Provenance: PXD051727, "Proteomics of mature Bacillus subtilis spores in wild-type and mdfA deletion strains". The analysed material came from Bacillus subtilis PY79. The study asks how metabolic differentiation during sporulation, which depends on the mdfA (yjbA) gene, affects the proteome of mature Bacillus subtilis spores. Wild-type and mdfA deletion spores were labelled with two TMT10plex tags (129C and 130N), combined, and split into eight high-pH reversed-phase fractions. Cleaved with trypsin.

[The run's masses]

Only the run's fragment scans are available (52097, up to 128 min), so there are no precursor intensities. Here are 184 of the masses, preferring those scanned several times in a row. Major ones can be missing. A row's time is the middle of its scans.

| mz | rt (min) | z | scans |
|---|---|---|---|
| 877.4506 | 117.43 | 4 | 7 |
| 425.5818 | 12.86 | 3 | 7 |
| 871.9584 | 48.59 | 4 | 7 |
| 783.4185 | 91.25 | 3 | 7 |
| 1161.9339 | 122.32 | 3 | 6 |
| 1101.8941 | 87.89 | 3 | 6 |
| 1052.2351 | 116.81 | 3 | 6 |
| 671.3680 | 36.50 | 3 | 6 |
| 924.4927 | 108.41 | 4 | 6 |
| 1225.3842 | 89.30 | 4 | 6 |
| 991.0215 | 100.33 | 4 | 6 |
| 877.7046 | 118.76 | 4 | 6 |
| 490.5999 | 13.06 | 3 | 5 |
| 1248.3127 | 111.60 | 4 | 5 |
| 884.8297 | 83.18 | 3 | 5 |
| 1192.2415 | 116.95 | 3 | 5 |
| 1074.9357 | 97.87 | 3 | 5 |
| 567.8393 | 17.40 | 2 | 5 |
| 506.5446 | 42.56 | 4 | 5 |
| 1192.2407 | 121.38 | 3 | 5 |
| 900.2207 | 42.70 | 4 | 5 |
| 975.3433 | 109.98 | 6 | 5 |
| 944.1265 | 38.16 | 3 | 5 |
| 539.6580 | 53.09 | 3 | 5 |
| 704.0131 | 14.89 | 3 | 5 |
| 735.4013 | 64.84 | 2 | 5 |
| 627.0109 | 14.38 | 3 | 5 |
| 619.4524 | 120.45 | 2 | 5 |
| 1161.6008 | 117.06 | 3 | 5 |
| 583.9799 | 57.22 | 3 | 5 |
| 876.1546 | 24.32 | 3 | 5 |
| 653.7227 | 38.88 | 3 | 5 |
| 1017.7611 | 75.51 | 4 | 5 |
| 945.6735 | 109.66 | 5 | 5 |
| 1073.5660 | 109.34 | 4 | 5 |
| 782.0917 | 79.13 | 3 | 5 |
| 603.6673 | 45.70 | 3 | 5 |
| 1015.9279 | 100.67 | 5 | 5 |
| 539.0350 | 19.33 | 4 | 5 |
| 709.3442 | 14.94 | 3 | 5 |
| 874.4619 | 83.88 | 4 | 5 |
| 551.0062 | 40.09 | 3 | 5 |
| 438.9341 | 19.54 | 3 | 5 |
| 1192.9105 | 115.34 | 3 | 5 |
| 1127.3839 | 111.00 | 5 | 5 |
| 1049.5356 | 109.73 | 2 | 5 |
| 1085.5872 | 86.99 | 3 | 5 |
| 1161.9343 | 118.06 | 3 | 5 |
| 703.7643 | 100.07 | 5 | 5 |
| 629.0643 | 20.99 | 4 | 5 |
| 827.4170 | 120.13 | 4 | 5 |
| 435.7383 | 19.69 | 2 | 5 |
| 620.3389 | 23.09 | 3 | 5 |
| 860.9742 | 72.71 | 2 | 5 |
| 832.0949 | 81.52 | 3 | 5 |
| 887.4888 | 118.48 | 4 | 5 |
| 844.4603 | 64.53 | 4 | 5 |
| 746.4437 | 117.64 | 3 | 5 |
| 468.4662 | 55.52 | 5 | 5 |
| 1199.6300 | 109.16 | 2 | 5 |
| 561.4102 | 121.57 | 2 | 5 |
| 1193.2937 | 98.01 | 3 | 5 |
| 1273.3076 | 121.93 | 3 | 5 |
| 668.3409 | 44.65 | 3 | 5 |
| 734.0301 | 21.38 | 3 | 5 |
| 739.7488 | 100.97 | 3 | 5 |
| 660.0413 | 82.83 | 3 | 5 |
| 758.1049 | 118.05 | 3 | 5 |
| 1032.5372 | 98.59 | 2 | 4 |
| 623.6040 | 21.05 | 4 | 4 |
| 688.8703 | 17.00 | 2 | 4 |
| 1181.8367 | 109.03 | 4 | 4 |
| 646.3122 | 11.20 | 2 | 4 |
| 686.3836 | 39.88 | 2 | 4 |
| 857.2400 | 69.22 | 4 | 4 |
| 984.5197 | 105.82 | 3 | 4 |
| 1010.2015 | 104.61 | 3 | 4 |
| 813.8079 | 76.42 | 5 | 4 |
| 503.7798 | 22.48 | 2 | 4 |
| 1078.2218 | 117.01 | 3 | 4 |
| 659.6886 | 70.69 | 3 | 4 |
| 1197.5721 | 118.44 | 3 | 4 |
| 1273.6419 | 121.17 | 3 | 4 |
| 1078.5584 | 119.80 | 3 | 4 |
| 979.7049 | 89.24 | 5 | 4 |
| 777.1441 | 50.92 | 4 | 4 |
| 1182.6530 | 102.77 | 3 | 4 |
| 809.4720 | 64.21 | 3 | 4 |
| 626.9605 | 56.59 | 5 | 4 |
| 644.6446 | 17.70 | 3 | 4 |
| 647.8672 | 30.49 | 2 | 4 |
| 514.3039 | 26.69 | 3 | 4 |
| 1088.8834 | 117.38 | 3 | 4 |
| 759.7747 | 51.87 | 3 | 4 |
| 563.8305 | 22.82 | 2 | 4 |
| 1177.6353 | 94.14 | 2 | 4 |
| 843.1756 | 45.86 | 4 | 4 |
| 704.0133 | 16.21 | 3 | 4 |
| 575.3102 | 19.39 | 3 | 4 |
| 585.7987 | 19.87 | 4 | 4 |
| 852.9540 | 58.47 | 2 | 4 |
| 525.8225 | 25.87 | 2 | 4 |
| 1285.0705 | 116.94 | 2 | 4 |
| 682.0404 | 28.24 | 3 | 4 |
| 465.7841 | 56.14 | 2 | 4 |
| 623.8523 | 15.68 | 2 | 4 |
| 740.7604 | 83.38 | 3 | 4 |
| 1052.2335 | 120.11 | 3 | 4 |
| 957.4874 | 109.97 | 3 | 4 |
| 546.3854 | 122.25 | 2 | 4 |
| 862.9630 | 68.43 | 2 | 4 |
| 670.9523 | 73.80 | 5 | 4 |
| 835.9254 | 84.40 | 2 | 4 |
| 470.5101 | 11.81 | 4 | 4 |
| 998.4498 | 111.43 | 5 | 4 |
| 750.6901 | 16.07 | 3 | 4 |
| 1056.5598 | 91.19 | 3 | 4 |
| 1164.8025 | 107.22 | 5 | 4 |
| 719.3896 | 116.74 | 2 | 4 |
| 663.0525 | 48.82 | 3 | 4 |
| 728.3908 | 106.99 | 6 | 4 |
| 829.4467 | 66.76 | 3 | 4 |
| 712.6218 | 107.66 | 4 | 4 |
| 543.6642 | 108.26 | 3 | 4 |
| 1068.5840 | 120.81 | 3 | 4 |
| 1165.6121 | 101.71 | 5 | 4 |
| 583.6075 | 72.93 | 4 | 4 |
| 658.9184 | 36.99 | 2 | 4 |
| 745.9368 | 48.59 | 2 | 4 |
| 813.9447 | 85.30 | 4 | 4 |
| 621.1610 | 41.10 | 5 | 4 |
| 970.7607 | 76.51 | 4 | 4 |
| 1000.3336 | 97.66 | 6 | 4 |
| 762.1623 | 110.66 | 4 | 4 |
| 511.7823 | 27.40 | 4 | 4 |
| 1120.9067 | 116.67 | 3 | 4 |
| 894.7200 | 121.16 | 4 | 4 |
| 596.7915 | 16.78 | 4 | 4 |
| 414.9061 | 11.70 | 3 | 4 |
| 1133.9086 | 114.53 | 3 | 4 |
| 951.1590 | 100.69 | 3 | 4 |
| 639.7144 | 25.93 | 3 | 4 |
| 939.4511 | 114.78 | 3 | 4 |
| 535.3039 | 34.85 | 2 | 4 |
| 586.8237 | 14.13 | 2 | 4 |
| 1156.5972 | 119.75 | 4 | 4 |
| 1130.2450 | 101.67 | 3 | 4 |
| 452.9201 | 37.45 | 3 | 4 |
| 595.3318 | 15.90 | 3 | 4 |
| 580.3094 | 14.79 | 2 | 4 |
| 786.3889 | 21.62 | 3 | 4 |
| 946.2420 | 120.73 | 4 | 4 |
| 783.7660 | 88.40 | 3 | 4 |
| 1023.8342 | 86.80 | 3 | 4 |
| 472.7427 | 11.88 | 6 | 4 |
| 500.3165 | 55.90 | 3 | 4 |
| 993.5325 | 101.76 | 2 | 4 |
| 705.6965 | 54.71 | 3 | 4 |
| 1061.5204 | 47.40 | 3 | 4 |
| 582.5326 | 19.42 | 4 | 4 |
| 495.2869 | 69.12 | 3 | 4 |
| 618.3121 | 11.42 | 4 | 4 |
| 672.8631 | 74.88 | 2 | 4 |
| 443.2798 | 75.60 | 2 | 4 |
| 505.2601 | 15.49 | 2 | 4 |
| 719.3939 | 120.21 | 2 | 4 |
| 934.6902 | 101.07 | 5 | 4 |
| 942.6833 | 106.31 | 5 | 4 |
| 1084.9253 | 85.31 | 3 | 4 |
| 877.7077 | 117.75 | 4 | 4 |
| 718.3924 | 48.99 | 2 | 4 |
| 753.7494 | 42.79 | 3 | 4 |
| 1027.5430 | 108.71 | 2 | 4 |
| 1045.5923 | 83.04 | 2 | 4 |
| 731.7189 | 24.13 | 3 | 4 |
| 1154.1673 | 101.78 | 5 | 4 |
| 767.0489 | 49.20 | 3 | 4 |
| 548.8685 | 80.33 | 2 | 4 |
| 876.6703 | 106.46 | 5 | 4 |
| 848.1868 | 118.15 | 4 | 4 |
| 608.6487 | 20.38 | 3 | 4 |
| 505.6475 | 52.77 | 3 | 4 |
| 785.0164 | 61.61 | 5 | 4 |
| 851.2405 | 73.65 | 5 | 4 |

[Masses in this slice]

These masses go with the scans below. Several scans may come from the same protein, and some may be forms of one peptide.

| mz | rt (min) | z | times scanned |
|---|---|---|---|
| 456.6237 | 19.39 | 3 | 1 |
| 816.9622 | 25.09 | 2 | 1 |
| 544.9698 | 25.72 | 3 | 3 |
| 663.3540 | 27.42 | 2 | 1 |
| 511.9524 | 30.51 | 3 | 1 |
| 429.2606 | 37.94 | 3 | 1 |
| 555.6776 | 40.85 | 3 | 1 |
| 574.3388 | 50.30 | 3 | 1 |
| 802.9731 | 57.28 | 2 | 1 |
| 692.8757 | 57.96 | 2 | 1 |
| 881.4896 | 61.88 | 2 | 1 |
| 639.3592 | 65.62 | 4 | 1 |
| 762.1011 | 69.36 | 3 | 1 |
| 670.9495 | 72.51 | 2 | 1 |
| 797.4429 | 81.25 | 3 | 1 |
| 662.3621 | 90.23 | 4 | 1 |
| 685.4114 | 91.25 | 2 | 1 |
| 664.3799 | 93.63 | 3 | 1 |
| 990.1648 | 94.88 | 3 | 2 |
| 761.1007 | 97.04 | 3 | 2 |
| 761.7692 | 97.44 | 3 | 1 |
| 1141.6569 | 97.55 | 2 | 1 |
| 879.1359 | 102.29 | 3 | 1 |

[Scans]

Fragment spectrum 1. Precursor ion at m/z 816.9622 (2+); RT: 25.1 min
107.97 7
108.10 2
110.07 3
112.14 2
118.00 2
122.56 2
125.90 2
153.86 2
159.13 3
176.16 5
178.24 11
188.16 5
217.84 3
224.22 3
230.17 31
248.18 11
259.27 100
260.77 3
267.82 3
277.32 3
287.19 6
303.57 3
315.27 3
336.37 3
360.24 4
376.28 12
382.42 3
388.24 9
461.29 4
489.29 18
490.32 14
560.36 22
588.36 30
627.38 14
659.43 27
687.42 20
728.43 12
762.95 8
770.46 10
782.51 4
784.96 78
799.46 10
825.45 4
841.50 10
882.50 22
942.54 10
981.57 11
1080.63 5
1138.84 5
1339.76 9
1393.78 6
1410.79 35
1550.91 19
Leading candidate: [+229.1629]-GTTVVM[+15.9949]ATHNK[+229.1629]
Estimated confidence: very high
From: Cell division ATP-binding protein FtsE (ftsE, O34814)
Assigned peaks: 110.07 imm(H), 230.17 cleaved tag, 287.19 b1, 360.24 a2, 376.28 y1, 388.24 b2, 461.29 a3, 489.29 b3, 490.32 y2, 560.36 a4, 588.36 b4, 627.38 y3, 659.43 a5, 687.42 b5, 728.43 y4, 770.46 b6-CH4SO, 784.96 p-CH4SO++, 799.46 y5, 841.50 b7-CH4SO, 882.50 y6-CH4SO, 942.54 b8-CH4SO, 981.57 y7-CH4SO, 1080.63 y8-CH4SO

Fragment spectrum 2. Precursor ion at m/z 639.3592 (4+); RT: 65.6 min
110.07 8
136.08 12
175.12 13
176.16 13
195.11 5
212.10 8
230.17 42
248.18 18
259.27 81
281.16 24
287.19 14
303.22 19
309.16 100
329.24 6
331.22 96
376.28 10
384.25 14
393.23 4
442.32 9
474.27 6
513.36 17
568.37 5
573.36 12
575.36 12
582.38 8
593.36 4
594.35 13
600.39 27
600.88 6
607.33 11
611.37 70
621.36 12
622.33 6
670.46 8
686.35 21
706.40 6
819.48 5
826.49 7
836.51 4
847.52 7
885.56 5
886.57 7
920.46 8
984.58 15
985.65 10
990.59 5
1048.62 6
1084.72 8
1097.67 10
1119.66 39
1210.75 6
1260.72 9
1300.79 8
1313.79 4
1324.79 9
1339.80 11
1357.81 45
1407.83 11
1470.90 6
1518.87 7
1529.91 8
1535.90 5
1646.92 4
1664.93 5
Leading candidate: [+229.1629]-VLASPEEQM[+15.9949]NLIHSLK[+229.1629]DR
Estimated confidence: high
From: TPR repeat-containing protein YsoA (ysoA, P94569)
Assigned peaks: 110.07 imm(H), 175.12 y1, 230.17 cleaved tag, 329.24 b1, 442.32 b2, 513.36 b3, 582.38 b4-H2O, 600.39 b4, 826.49 b6, 847.52 y5, 984.58 y6, 1097.67 y7, 1210.75 y8, 1324.79 y9, 1407.83 y10-CH4SO, 1535.90 y11-CH4SO, 1664.93 y12-CH4SO

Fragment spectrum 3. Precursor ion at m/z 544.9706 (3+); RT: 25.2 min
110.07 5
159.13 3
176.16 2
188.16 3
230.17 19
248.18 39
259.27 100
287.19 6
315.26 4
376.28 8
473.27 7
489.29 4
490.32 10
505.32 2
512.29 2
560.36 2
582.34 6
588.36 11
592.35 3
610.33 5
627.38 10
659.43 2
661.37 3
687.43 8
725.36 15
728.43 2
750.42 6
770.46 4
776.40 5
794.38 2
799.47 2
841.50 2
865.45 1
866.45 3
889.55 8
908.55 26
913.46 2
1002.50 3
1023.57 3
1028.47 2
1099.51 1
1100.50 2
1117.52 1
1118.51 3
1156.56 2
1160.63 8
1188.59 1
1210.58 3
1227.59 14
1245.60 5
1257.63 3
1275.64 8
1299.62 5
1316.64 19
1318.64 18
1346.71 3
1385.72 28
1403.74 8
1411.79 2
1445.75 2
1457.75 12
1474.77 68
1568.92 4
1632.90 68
The same neutral mass as scan 1, in a different charge state and at about the same time. Shared peaks include that scan's b3, b4, b5, y1, y2, y3, y4 and y5.
Leading candidate: [+229.1629]-GTTVVM[+15.9949]ATHNK[+229.1629]
Estimated confidence: high
From: Cell division ATP-binding protein FtsE (ftsE, O34814)
Assigned peaks: 110.07 imm(H), 230.17 cleaved tag, 287.19 b1, 376.28 y1, 489.29 b3, 490.32 y2, 560.36 a4, 588.36 b4, 627.38 y3, 659.43 a5, 687.43 b5, 728.43 y4, 770.46 b6-CH4SO, 799.47 y5, 841.50 b7-CH4SO

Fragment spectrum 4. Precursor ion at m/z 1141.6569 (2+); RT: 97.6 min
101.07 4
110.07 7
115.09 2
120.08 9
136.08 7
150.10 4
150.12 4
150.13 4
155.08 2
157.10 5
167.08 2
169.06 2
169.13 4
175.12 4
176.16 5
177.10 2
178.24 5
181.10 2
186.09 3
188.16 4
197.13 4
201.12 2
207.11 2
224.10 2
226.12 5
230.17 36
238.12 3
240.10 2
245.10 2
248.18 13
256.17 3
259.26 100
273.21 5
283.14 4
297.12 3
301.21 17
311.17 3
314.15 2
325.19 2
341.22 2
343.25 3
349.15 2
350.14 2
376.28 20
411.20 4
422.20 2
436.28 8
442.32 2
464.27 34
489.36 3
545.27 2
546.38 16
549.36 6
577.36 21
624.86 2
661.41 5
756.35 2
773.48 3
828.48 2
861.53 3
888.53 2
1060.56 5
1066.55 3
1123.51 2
Leading candidate: [+229.1629]-AYLPVNSFLGETVDGIK[+229.1629] as its M+1 isotope
Estimated confidence: high
From: Ribosomal protein L11 methyltransferase (prmA, P54460)
Assigned peaks: 120.08 imm(F), 136.08 imm(Y), 230.17 cleaved tag, 273.21 a1, 301.21 b1, 311.17 internal PVN, 349.15 internal NSF, 376.28 y1, 436.28 a2, 464.27 b2, 489.36 y2, 545.27 internal PVNSF, 546.38 y3, 549.36 a3, 577.36 b3, 661.41 y4, 773.48 b5, 861.53 y6

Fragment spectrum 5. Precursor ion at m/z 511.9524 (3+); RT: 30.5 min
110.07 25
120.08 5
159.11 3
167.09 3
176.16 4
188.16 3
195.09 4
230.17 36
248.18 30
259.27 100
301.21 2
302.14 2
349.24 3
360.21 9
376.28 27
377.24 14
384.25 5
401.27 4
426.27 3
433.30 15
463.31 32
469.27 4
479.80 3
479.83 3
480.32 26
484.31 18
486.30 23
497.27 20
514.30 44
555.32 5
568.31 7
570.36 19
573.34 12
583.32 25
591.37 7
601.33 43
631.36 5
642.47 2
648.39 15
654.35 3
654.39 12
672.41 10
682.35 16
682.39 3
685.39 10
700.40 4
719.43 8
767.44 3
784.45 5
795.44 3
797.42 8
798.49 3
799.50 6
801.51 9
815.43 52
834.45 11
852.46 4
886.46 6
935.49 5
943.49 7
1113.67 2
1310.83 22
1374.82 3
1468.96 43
Leading candidate: [+229.1629]-FHSVDAGQSK[+229.1629]
Estimated confidence: very high
From: Thymidylate kinase (tmk, P37537)
Assigned peaks: 110.07 imm(H), 120.08 imm(F), 230.17 cleaved tag, 302.14 internal SVD, 349.24 a1, 376.28 y1, 377.24 b1, 463.31 y2, 486.30 a2, 514.30 b2, 573.34 a3, 583.32 b3-H2O, 591.37 y3, 601.33 b3, 631.36 y4-NH3, 648.39 y4, 672.41 a4, 682.39 b4-H2O, 700.40 b4, 719.43 y5, 797.42 b5-H2O, 815.43 b5, 834.45 y6, 886.46 b6, 943.49 b7

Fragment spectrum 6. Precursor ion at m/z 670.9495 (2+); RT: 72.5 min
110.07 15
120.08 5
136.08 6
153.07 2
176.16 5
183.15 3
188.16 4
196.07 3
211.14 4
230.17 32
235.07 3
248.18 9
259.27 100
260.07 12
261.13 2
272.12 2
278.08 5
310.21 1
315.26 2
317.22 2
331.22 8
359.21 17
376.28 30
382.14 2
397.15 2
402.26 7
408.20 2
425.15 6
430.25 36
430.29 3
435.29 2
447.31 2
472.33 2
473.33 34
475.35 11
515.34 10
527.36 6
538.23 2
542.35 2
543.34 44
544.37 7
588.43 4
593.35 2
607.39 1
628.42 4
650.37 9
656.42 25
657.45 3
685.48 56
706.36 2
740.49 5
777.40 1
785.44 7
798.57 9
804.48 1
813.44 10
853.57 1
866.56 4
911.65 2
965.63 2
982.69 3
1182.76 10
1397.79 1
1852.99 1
Leading candidate: [+229.1629]-EAIIPLVK[+229.1629]
Estimated confidence: very high
From: Carboxypeptidase 1 (ypwA, P50848)
Assigned peaks: 183.15 internal IP-CO, 211.14 internal IP, 230.17 cleaved tag, 310.21 internal PLV, 331.22 a1, 359.21 b1, 376.28 y1, 402.26 a2, 430.25 b2, 475.35 y2, 515.34 a3, 543.34 b3, 588.43 y3, 628.42 a4, 656.42 b4, 685.48 y4, 798.57 y5, 866.56 b6, 911.65 y6, 965.63 b7, 982.69 y7

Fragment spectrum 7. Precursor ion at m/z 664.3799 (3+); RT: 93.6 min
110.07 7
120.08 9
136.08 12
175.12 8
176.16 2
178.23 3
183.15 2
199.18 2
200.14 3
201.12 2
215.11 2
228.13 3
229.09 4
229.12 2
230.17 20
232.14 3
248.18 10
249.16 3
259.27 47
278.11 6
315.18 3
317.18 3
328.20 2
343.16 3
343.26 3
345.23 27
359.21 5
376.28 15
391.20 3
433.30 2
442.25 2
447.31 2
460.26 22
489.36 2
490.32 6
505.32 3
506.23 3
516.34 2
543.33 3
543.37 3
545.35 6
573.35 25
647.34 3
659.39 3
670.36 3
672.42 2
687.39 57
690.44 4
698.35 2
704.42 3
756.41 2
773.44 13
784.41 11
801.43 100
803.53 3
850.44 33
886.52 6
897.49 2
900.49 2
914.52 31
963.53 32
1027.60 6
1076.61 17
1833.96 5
Leading candidate: [+229.1629]-ETINNLLLYNIDLGR as its M+1 isotope
Estimated confidence: very high
From: Ribosomal protein L11 methyltransferase (prmA, P54460)
Assigned peaks: 136.08 imm(Y), 175.12 y1, 200.14 internal IN-CO, 201.12 internal ID-CO, 215.11 y2-NH3, 228.13 internal IN, 229.09 internal NN, 229.12 internal ID, 230.17 cleaved tag, 232.14 y2, 278.11 internal YN, 328.20 y3-NH3, 343.16 internal NID, 345.23 y3, 359.21 b1, 391.20 internal LYN, 442.25 b2-H2O, 460.26 b2, 506.23 internal YNID, 545.35 a3, 573.35 b3, 659.39 a4, 670.36 b4-NH3, 687.39 b4, 773.44 a5, 784.41 b5-NH3, 801.43 b5, 850.44 y7, 886.52 a6, 897.49 b6-NH3, 914.52 b6, 963.53 y8, 1027.60 b7, 1076.61 y9

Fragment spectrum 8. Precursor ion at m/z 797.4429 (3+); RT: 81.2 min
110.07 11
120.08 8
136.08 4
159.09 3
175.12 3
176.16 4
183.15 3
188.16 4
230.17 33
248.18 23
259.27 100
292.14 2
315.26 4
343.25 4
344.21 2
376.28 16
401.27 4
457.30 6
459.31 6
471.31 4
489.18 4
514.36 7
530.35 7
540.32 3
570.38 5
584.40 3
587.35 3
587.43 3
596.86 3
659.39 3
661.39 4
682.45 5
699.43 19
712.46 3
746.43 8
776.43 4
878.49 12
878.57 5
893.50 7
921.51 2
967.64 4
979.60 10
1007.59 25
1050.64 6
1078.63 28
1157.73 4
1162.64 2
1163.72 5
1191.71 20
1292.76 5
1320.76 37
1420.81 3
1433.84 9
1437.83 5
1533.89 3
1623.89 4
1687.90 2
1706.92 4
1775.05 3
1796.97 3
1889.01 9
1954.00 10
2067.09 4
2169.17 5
Leading candidate: [+229.1629]-K[+229.1629]YQEALELFSEAM[+15.9949]K[+229.1629]
Estimated confidence: very high
From: TPR repeat-containing protein YsoA (ysoA, P94569)
Assigned peaks: 120.08 imm(F), 136.08 imm(Y), 230.17 cleaved tag, 376.28 y1, 459.31 y2-CH4SO, 530.35 y3-CH4SO, 587.35 b6-H2O++, 587.43 b1, 659.39 y4-CH4SO, 746.43 y5-CH4SO, 893.50 y6-CH4SO, 979.60 a4, 1007.59 b4, 1050.64 a5, 1078.63 b5, 1163.72 a6, 1191.71 b6, 1292.76 a7, 1320.76 b7, 1433.84 b8, 1796.97 b11

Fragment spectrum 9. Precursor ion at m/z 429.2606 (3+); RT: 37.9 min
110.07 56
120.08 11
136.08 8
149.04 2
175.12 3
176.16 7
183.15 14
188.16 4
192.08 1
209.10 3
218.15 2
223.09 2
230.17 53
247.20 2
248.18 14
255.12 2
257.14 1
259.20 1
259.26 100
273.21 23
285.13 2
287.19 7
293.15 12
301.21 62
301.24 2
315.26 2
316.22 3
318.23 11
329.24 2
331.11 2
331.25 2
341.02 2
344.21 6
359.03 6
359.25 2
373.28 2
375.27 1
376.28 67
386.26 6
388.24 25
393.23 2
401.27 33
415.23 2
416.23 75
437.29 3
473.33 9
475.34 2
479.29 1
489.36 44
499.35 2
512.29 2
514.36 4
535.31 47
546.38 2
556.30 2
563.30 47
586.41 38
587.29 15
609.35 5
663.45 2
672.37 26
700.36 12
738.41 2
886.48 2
Leading candidate: [+229.1629]-GEFHPIK[+229.1629]
Estimated confidence: very high
From: Carboxypeptidase 1 (ypwA, P50848)
Assigned peaks: 110.07 imm(H), 120.08 imm(F), 230.17 cleaved tag, 257.14 internal FH-CO, 259.20 a1, 285.13 internal FH, 287.19 b1, 359.25 y1-NH3, 376.28 y1, 388.24 a2, 416.23 b2, 489.36 y2, 535.31 a3, 563.30 b3, 586.41 y3, 672.37 a4, 700.36 b4

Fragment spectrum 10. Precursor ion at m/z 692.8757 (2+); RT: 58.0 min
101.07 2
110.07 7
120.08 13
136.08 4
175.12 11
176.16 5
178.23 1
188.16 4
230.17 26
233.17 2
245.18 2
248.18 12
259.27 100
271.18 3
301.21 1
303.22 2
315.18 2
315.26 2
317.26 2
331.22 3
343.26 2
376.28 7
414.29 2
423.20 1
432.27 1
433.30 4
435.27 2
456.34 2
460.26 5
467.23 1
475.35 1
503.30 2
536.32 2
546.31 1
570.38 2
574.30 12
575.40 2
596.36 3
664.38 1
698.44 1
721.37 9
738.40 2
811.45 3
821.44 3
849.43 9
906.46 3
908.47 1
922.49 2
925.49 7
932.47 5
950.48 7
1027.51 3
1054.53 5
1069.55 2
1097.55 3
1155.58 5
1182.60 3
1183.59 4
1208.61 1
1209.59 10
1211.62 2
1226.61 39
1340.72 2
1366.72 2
Leading candidate: [+229.1629]-TENFQTFIR
Estimated confidence: very high
From: Putative rhomboid protease YdcA (ydcA, P96617)
Assigned peaks: 101.07 imm(Q), 120.08 imm(F), 175.12 y1, 230.17 cleaved tag, 271.18 y2-NH3, 303.22 a1, 331.22 b1, 432.27 a2, 435.27 y3, 460.26 b2, 536.32 y4, 546.31 a3, 574.30 b3, 664.38 y5, 721.37 b4, 811.45 y6, 821.44 a5, 849.43 b5, 908.47 y7-NH3, 922.49 a6, 925.49 y7, 932.47 b6-H2O, 950.48 b6, 1054.53 y8, 1069.55 a7, 1097.55 b7

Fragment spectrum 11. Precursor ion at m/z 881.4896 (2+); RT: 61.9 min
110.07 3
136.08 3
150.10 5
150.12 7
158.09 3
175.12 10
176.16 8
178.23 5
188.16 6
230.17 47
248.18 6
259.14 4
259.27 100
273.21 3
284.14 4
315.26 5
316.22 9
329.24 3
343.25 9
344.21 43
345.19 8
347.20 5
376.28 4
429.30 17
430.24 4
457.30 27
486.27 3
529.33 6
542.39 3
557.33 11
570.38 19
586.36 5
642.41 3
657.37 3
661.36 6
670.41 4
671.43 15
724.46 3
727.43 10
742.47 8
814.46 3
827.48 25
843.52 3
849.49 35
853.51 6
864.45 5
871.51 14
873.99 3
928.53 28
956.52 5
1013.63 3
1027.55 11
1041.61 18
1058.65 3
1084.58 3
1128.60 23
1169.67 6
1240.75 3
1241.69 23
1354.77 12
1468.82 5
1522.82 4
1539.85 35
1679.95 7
Leading candidate: [+229.1629]-NILTAEGLQVM[+15.9949]ATR
Estimated confidence: very high
From: Thymidylate kinase (tmk, P37537)
Assigned peaks: 158.09 y1-NH3, 175.12 y1, 230.17 cleaved tag, 259.14 y2-NH3, 316.22 a1, 344.21 b1, 347.20 y3, 429.30 a2, 430.24 y4-CH4SO, 457.30 b2, 542.39 a3, 570.38 b3, 657.37 y6-CH4SO, 671.43 b4, 724.46 b5-H2O, 742.47 b5, 827.48 y8-CH4SO, 843.52 a6, 849.49 p-CH4SO++, 871.51 b6, 928.53 b7, 956.52 y9-CH4SO, 1027.55 y10-CH4SO, 1041.61 b8, 1128.60 y11-CH4SO, 1169.67 b9, 1241.69 y12-CH4SO, 1354.77 y13-CH4SO

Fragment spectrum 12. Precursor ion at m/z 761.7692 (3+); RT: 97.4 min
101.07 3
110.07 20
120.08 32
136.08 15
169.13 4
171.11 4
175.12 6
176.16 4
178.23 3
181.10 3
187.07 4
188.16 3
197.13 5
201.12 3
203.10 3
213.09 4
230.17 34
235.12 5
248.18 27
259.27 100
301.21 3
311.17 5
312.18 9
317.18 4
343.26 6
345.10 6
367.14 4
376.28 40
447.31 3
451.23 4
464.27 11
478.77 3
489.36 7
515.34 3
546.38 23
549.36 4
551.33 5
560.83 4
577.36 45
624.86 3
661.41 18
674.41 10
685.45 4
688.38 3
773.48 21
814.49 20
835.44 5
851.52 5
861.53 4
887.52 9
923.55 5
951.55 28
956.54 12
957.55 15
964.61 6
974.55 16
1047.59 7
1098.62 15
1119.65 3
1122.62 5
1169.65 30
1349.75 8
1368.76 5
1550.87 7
Leading candidate: [+229.1629]-AYLPVNSFLGETVDGIK[+229.1629] as its M+2 isotope
Estimated confidence: very high
From: Ribosomal protein L11 methyltransferase (prmA, P54460)
Assigned peaks: 120.08 imm(F), 136.08 imm(Y), 230.17 cleaved tag, 301.21 b1, 311.17 internal PVN, 376.28 y1, 464.27 b2, 489.36 y2, 546.38 y3, 549.36 a3, 577.36 b3, 661.41 y4, 674.41 b4, 773.48 b5, 861.53 y6, 887.52 b6, 956.54 b7-H2O, 957.55 b7-H2O iso1, 974.55 b7, 1047.59 y8

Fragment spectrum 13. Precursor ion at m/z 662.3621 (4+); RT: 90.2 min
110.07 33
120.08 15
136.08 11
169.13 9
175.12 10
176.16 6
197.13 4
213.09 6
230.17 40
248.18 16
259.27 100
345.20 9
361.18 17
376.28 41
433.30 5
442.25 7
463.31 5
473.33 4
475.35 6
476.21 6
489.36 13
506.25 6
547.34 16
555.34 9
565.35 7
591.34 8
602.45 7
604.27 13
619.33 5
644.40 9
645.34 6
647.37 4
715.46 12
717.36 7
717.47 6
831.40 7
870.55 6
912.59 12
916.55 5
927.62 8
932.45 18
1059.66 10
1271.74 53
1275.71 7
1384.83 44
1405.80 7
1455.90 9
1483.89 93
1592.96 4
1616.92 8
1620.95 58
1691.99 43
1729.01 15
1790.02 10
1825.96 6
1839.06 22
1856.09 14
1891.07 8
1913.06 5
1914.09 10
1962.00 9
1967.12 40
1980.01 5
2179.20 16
Leading candidate: [+229.1629]-M[+15.9949]EIHTYEK[+229.1629]EFFDLLK[+229.1629]
Estimated confidence: high
From: Carboxypeptidase 1 (ypwA, P50848)
Assigned peaks: 110.07 imm(H), 120.08 imm(F), 136.08 imm(Y), 230.17 cleaved tag, 376.28 y1, 489.36 y2, 506.25 b2, 591.34 a3, 602.45 y3, 619.33 b3, 717.47 y4, 1790.02 y10, 1891.07 y11
Likely also present: [+229.1629]-DPLK[+229.1629]FPDLVHAFQPDPVTNIQDGER (5+), giving 175.12 y1, 361.18 y3, 442.25 b2, 476.21 y4, 555.34 b3, 604.27 y5, 717.36 y6, 831.40 y7, 912.59 b4, 932.45 y8, 1059.66 b5, 1271.74 b7, 1384.83 b8, 1483.89 b9, 1620.95 b10, 1691.99 b11, 1839.06 b12, 1967.12 b13, 2179.20 b15

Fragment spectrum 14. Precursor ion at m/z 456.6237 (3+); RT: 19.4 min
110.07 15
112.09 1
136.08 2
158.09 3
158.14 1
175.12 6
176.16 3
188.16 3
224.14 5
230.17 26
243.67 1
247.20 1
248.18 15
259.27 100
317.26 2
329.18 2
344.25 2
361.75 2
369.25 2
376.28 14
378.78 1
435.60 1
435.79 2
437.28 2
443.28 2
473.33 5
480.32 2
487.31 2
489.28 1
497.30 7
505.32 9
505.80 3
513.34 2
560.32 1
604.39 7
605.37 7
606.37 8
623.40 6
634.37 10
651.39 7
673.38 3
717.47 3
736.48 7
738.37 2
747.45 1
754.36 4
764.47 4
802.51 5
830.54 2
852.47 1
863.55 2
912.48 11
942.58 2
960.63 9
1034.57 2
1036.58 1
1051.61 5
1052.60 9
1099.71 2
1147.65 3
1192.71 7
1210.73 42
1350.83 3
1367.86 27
Leading candidate: [+229.1629]-RQHLVEK[+229.1629]
Estimated confidence: very high
From: Thymidylate kinase (tmk, P37537)
Assigned peaks: 110.07 imm(H), 112.09 imm(R-NH3), 230.17 cleaved tag, 376.28 y1, 487.31 y2-H2O, 497.30 b2-NH3, 505.32 y2, 604.39 y3, 623.40 a3, 634.37 b3-NH3, 651.39 b3, 717.47 y4, 736.48 a4, 747.45 b4-NH3, 764.47 b4, 863.55 b5, 1367.86 p

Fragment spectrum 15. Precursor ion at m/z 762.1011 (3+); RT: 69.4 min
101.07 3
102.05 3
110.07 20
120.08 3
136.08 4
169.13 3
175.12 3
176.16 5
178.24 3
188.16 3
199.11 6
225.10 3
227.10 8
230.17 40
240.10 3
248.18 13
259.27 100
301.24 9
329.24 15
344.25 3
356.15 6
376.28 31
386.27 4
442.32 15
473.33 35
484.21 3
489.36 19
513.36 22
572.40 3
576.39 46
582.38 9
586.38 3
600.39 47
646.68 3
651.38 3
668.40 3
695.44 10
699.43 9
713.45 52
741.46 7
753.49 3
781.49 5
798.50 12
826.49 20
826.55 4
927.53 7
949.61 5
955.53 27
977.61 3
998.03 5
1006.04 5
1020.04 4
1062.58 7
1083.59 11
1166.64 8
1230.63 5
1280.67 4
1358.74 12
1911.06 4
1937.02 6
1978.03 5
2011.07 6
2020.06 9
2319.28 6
Leading candidate: [+229.1629]-VLASPEEQM[+15.9949]NLIHSLK[+229.1629] as its M+1 isotope
Estimated confidence: very high
From: TPR repeat-containing protein YsoA (ysoA, P94569)
Assigned peaks: 101.07 imm(Q), 102.05 imm(E), 110.07 imm(H), 199.11 internal PE-CO, 225.10 internal HS, 227.10 internal PE, 230.17 cleaved tag, 301.24 a1, 329.24 b1, 356.15 internal PEE, 376.28 y1, 442.32 b2, 484.21 internal PEEQ, 489.36 y2, 513.36 b3, 572.40 a4, 576.39 y3, 582.38 b4-H2O, 600.39 b4, 695.44 y4-H2O, 713.45 y4, 798.50 a6, 826.49 b6, 927.53 a7, 955.53 b7, 1083.59 b8, 1230.63 b9, 1280.67 b10-CH4SO

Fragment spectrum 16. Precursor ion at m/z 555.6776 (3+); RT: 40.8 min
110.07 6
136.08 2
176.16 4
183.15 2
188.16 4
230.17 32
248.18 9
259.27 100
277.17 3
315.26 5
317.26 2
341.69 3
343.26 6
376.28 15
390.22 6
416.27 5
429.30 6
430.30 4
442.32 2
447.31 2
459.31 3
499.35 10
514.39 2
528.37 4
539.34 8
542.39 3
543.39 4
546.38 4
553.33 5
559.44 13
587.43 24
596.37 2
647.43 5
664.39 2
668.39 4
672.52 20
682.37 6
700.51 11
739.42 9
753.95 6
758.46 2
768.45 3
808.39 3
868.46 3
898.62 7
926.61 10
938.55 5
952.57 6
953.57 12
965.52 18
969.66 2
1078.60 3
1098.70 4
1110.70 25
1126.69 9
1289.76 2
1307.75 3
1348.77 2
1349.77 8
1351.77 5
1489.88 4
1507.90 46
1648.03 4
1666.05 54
Leading candidate: [+229.1629]-K[+229.1629]IPEAEYK[+229.1629]
Estimated confidence: very high
From: Carboxypeptidase 1 (ypwA, P50848)
Assigned peaks: 136.08 imm(Y), 230.17 cleaved tag, 376.28 y1, 539.34 y2, 559.44 a1, 587.43 b1, 668.39 y3, 672.52 a2, 700.51 b2, 739.42 y4, 868.46 y5, 898.62 a4, 926.61 b4, 965.52 y6, 1078.60 y7, 1098.70 a6, 1126.69 b6, 1289.76 b7
Likely also present: [+229.1629]-SVHEPLQTGIK[+229.1629] (3+), giving 416.27 b2, 546.38 y3, 553.33 b3, 647.43 y4, 682.37 b4

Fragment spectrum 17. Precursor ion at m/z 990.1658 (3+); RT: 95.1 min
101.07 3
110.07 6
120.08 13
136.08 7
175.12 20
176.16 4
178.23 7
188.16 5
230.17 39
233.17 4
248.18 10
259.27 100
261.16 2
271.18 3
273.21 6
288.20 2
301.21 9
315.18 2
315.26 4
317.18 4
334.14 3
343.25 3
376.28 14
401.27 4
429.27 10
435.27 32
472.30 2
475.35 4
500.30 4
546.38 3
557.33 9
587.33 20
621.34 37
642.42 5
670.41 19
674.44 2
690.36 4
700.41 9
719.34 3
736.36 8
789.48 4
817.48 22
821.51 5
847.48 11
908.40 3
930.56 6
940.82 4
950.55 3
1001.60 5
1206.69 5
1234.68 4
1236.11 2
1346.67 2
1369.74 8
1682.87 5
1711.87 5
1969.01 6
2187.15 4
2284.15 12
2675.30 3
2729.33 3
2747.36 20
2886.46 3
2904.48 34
Leading candidate: unidentified

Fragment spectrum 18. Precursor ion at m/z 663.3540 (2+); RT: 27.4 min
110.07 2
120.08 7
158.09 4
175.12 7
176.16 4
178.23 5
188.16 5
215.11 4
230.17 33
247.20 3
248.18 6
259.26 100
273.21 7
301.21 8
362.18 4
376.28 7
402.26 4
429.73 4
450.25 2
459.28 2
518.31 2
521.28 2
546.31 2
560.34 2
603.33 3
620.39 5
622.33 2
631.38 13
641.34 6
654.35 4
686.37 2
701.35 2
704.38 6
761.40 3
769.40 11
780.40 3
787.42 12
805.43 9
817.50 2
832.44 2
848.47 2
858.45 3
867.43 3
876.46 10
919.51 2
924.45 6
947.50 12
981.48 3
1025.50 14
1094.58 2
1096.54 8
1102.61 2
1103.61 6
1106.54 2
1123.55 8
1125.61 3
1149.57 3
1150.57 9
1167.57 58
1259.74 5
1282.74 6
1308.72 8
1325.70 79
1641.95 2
Leading candidate: [+229.1629]-ATGSGTTAAFGR
Estimated confidence: very high
From: Putative niacin/nicotinamide transporter NiaP (niaP, O34691)
Assigned peaks: 120.08 imm(F), 158.09 y1-NH3, 175.12 y1, 215.11 y2-NH3, 230.17 cleaved tag, 273.21 a1, 301.21 b1, 362.18 y3-NH3, 402.26 b2, 450.25 y4, 459.28 b3, 518.31 a4, 521.28 y5, 546.31 b4, 603.33 b5, 622.33 y6, 654.35 p-H2O++, 686.37 b6-H2O, 704.38 b6, 780.40 y8, 787.42 b7-H2O, 805.43 b7, 848.47 a8, 858.45 b8-H2O, 867.43 y9, 876.46 b8, 919.51 a9, 924.45 y10, 947.50 b9, 1025.50 y11, 1094.58 b10, 1325.70 p

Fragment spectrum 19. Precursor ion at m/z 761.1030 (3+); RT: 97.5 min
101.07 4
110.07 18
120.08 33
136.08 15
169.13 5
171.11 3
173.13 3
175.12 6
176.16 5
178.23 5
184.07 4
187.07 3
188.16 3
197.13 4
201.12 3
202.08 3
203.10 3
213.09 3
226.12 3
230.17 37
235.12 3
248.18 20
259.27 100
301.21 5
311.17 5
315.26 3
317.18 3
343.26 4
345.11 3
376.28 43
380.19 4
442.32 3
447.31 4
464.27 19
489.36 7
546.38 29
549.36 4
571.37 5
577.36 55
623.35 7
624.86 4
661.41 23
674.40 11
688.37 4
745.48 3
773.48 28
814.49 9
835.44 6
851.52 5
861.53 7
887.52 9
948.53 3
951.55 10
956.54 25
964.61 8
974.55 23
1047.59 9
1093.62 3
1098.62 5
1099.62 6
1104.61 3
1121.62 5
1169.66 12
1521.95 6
Leading candidate: [+229.1629]-AYLPVNSFLGETVDGIK[+229.1629]
Estimated confidence: very high
From: Ribosomal protein L11 methyltransferase (prmA, P54460)
Assigned peaks: 120.08 imm(F), 136.08 imm(Y), 169.13 internal PV-CO, 171.11 internal LG, 173.13 internal TV-CO, 184.07 internal NS-H2O, 187.07 internal GE, 197.13 internal PV, 201.12 internal TV, 202.08 internal NS, 230.17 cleaved tag, 301.21 b1, 311.17 internal PVN, 376.28 y1, 464.27 b2, 489.36 y2, 546.38 y3, 549.36 a3, 577.36 b3, 661.41 y4, 674.40 b4, 745.48 a5, 773.48 b5, 861.53 y6, 887.52 b6, 956.54 b7-H2O, 974.55 b7, 1047.59 y8, 1093.62 a8, 1121.62 b8

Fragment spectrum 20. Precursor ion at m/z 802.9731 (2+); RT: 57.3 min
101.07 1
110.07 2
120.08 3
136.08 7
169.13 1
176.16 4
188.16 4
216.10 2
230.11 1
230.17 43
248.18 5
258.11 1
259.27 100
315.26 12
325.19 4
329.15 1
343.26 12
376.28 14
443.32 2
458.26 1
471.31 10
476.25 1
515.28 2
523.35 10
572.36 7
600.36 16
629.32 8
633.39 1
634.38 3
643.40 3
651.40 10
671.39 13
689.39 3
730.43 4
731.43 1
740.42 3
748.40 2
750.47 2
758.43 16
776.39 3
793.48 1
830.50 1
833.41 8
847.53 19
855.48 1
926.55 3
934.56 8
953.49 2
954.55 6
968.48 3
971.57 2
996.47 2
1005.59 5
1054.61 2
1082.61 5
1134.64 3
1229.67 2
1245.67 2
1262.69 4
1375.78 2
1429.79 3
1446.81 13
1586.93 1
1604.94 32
Leading candidate: [+229.1629]-IQEASPVQFK[+229.1629]
Estimated confidence: very high
From: Carboxypeptidase 1 (ypwA, P50848)
Assigned peaks: 101.07 imm(Q), 120.08 imm(F), 230.11 internal QE-CO, 230.17 cleaved tag, 258.11 internal QE, 315.26 a1, 325.19 internal PVQ, 329.15 internal QEA, 343.26 b1, 376.28 y1, 443.32 a2, 471.31 b2, 523.35 y2, 572.36 a3, 600.36 b3, 633.39 y3-H2O, 634.38 y3-NH3, 643.40 a4, 651.40 y3, 671.39 b4, 730.43 a5, 740.42 b5-H2O, 750.47 y4, 758.43 b5, 830.50 y5-NH3, 847.53 y5, 855.48 b6, 926.55 a7, 934.56 y6, 954.55 b7, 1005.59 y7, 1054.61 a8, 1082.61 b8, 1134.64 y8, 1229.67 b9, 1245.67 y9-NH3, 1262.69 y9, 1604.94 p

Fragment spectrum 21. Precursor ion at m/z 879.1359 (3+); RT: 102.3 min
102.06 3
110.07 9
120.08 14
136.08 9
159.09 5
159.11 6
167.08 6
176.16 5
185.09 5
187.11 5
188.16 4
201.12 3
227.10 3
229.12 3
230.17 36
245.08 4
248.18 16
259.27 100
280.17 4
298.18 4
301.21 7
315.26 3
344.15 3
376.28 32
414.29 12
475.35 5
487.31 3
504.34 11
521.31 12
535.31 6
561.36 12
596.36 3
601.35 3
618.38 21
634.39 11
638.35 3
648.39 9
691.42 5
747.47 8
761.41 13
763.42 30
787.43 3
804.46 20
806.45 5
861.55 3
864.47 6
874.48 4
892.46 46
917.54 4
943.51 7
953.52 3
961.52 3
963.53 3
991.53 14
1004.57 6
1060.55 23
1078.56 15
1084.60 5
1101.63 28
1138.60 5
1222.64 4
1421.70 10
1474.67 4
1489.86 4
Leading candidate: [+229.1629]-AIFSN[+0.9840]EVSVEDLPSLWNQK[+229.1629]
Estimated confidence: very high
From: Carboxypeptidase 1 (ypwA, P50848)
Assigned peaks: 102.06 imm(E), 120.08 imm(F), 159.09 imm(W), 159.11 internal VS-CO, 167.08 internal PS-H2O, 185.09 internal PS, 187.11 internal VS, 201.12 internal SL, 229.12 internal EV, 230.17 cleaved tag, 245.08 internal N[+0.9840]E, 280.17 internal LPS-H2O, 298.18 internal LPS, 301.21 b1, 344.15 internal N[+0.9840]EV, 376.28 y1, 414.29 b2, 487.31 y2-NH3, 504.34 y2, 561.36 b3, 601.35 y3-NH3, 618.38 y3, 648.39 b4, 763.42 b5, 787.43 y4-NH3, 804.46 y4, 864.47 a6, 892.46 b6, 917.54 y5, 963.53 a7, 991.53 b7, 1004.57 y6, 1060.55 b8-H2O, 1078.56 b8, 1084.60 y7-NH3, 1101.63 y7, 1421.70 b11

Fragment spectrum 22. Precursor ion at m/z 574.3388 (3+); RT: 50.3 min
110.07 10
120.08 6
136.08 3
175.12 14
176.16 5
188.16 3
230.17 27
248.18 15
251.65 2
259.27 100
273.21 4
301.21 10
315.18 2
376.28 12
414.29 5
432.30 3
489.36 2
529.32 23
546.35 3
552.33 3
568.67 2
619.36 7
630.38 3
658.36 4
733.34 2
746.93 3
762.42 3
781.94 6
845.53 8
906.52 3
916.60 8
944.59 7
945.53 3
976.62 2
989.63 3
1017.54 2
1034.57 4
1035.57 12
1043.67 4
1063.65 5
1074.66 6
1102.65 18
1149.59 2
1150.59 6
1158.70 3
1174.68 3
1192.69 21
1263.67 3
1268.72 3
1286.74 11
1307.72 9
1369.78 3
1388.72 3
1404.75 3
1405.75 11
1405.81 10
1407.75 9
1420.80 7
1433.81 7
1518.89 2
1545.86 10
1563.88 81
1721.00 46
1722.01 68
Leading candidate: [+229.1629]-AIN[+0.9840]ESK[+229.1629]PSFIR
Estimated confidence: very high
From: Carboxypeptidase 1 (ypwA, P50848)
Assigned peaks: 120.08 imm(F), 175.12 y1, 230.17 cleaved tag, 273.21 a1, 301.21 b1, 414.29 b2, 529.32 b3, 619.36 y5, 658.36 b4, 976.62 y6, 1063.65 y7, 1074.66 a6, 1102.65 b6, 1174.68 y8-H2O, 1192.69 y8, 1268.72 b8-H2O, 1286.74 b8, 1307.72 y9, 1405.81 a9, 1420.80 y10, 1433.81 b9, 1721.00 p, 1722.01 p iso1

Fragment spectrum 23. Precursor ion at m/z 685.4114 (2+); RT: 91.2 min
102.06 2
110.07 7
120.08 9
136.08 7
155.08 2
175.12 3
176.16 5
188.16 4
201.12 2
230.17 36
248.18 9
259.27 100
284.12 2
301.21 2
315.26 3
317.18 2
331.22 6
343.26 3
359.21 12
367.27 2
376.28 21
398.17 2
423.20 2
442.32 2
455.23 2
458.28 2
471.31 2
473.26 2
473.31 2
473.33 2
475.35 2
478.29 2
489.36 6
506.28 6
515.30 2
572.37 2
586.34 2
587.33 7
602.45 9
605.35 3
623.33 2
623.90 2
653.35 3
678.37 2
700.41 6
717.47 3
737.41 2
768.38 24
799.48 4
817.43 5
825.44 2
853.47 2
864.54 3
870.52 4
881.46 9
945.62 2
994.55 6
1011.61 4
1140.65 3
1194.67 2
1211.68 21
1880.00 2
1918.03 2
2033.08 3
Against scan 13, this peptide measures about 1276.61 Da lighter. Recurring here: that scan's y1, y2, y3 and y4.
Leading candidate: [+229.1629]-EFFDLLK[+229.1629]
Estimated confidence: very high
From: Carboxypeptidase 1 (ypwA, P50848)
Assigned peaks: 102.06 imm(E), 120.08 imm(F), 230.17 cleaved tag, 331.22 a1, 359.21 b1, 376.28 y1, 478.29 a2, 489.36 y2, 506.28 b2, 602.45 y3, 653.35 b3, 717.47 y4, 768.38 b4, 864.54 y5, 881.46 b5, 994.55 b6, 1011.61 y6

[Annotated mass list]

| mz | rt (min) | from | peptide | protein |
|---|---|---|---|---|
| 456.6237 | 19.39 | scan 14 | [+229.1629]-RQHLVEK[+229.1629] | tmk |
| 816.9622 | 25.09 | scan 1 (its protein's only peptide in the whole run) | [+229.1629]-GTTVVM[+15.9949]ATHNK[+229.1629] | ftsE (rests on one peptide) |
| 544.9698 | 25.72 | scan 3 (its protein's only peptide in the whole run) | [+229.1629]-GTTVVM[+15.9949]ATHNK[+229.1629] | ftsE (rests on one peptide) |
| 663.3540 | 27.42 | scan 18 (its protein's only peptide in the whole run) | [+229.1629]-ATGSGTTAAFGR | niaP (rests on one peptide) |
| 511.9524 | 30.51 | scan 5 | [+229.1629]-FHSVDAGQSK[+229.1629] | tmk |
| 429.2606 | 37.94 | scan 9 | [+229.1629]-GEFHPIK[+229.1629] | ypwA |
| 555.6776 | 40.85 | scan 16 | [+229.1629]-K[+229.1629]IPEAEYK[+229.1629] | ypwA |
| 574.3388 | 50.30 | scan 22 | [+229.1629]-AIN[+0.9840]ESK[+229.1629]PSFIR | ypwA |
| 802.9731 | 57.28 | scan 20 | [+229.1629]-IQEASPVQFK[+229.1629] | ypwA |
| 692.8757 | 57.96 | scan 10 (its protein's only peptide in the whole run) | [+229.1629]-TENFQTFIR | ydcA (rests on one peptide) |
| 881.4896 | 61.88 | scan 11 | [+229.1629]-NILTAEGLQVM[+15.9949]ATR | tmk |
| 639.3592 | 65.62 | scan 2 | [+229.1629]-VLASPEEQM[+15.9949]NLIHSLK[+229.1629]DR | ysoA |
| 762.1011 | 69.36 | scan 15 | [+229.1629]-VLASPEEQM[+15.9949]NLIHSLK[+229.1629] as its M+1 isotope | ysoA |
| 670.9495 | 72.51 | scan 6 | [+229.1629]-EAIIPLVK[+229.1629] | ypwA |
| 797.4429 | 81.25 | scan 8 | [+229.1629]-K[+229.1629]YQEALELFSEAM[+15.9949]K[+229.1629] | ysoA |
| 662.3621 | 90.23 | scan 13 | [+229.1629]-M[+15.9949]EIHTYEK[+229.1629]EFFDLLK[+229.1629] | ypwA |
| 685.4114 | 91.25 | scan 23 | [+229.1629]-EFFDLLK[+229.1629] | ypwA |
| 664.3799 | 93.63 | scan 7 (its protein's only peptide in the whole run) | [+229.1629]-ETINNLLLYNIDLGR as its M+1 isotope | prmA (rests on one peptide) |
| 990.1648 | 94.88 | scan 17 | unlabelled | - |
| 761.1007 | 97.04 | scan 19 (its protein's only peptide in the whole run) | [+229.1629]-AYLPVNSFLGETVDGIK[+229.1629] | prmA (rests on one peptide) |
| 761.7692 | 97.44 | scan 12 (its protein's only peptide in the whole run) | [+229.1629]-AYLPVNSFLGETVDGIK[+229.1629] as its M+2 isotope | prmA (rests on one peptide) |
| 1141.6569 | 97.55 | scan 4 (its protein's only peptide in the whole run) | [+229.1629]-AYLPVNSFLGETVDGIK[+229.1629] as its M+1 isotope | prmA (rests on one peptide) |
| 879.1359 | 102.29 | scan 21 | [+229.1629]-AIFSN[+0.9840]EVSVEDLPSLWNQK[+229.1629] | ypwA |

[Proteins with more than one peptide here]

- Scans 2, 8 and 15: 3 peptides of TPR repeat-containing protein YsoA (ysoA, P94569). These scans cover residues 32-45 and 159-176 of its 334 residues.
- Scans 4, 7, 12 and 19: 2 peptides of Ribosomal protein L11 methyltransferase (prmA, P54460). These scans cover residues 66-97 of its 311 residues.
- Scans 5, 11 and 14: 3 peptides of Thymidylate kinase (tmk, P37537). These scans cover residues 25-38, 75-81 and 183-192 of its 212 residues.
- Scans 6, 9, 13, 16, 20, 21, 22 and 23: 8 peptides of Carboxypeptidase 1 (ypwA, P50848). These scans cover residues 1-15, 97-104, 179-186, 319-328, 338-348, 369-387 and 448-454 of its 501 residues.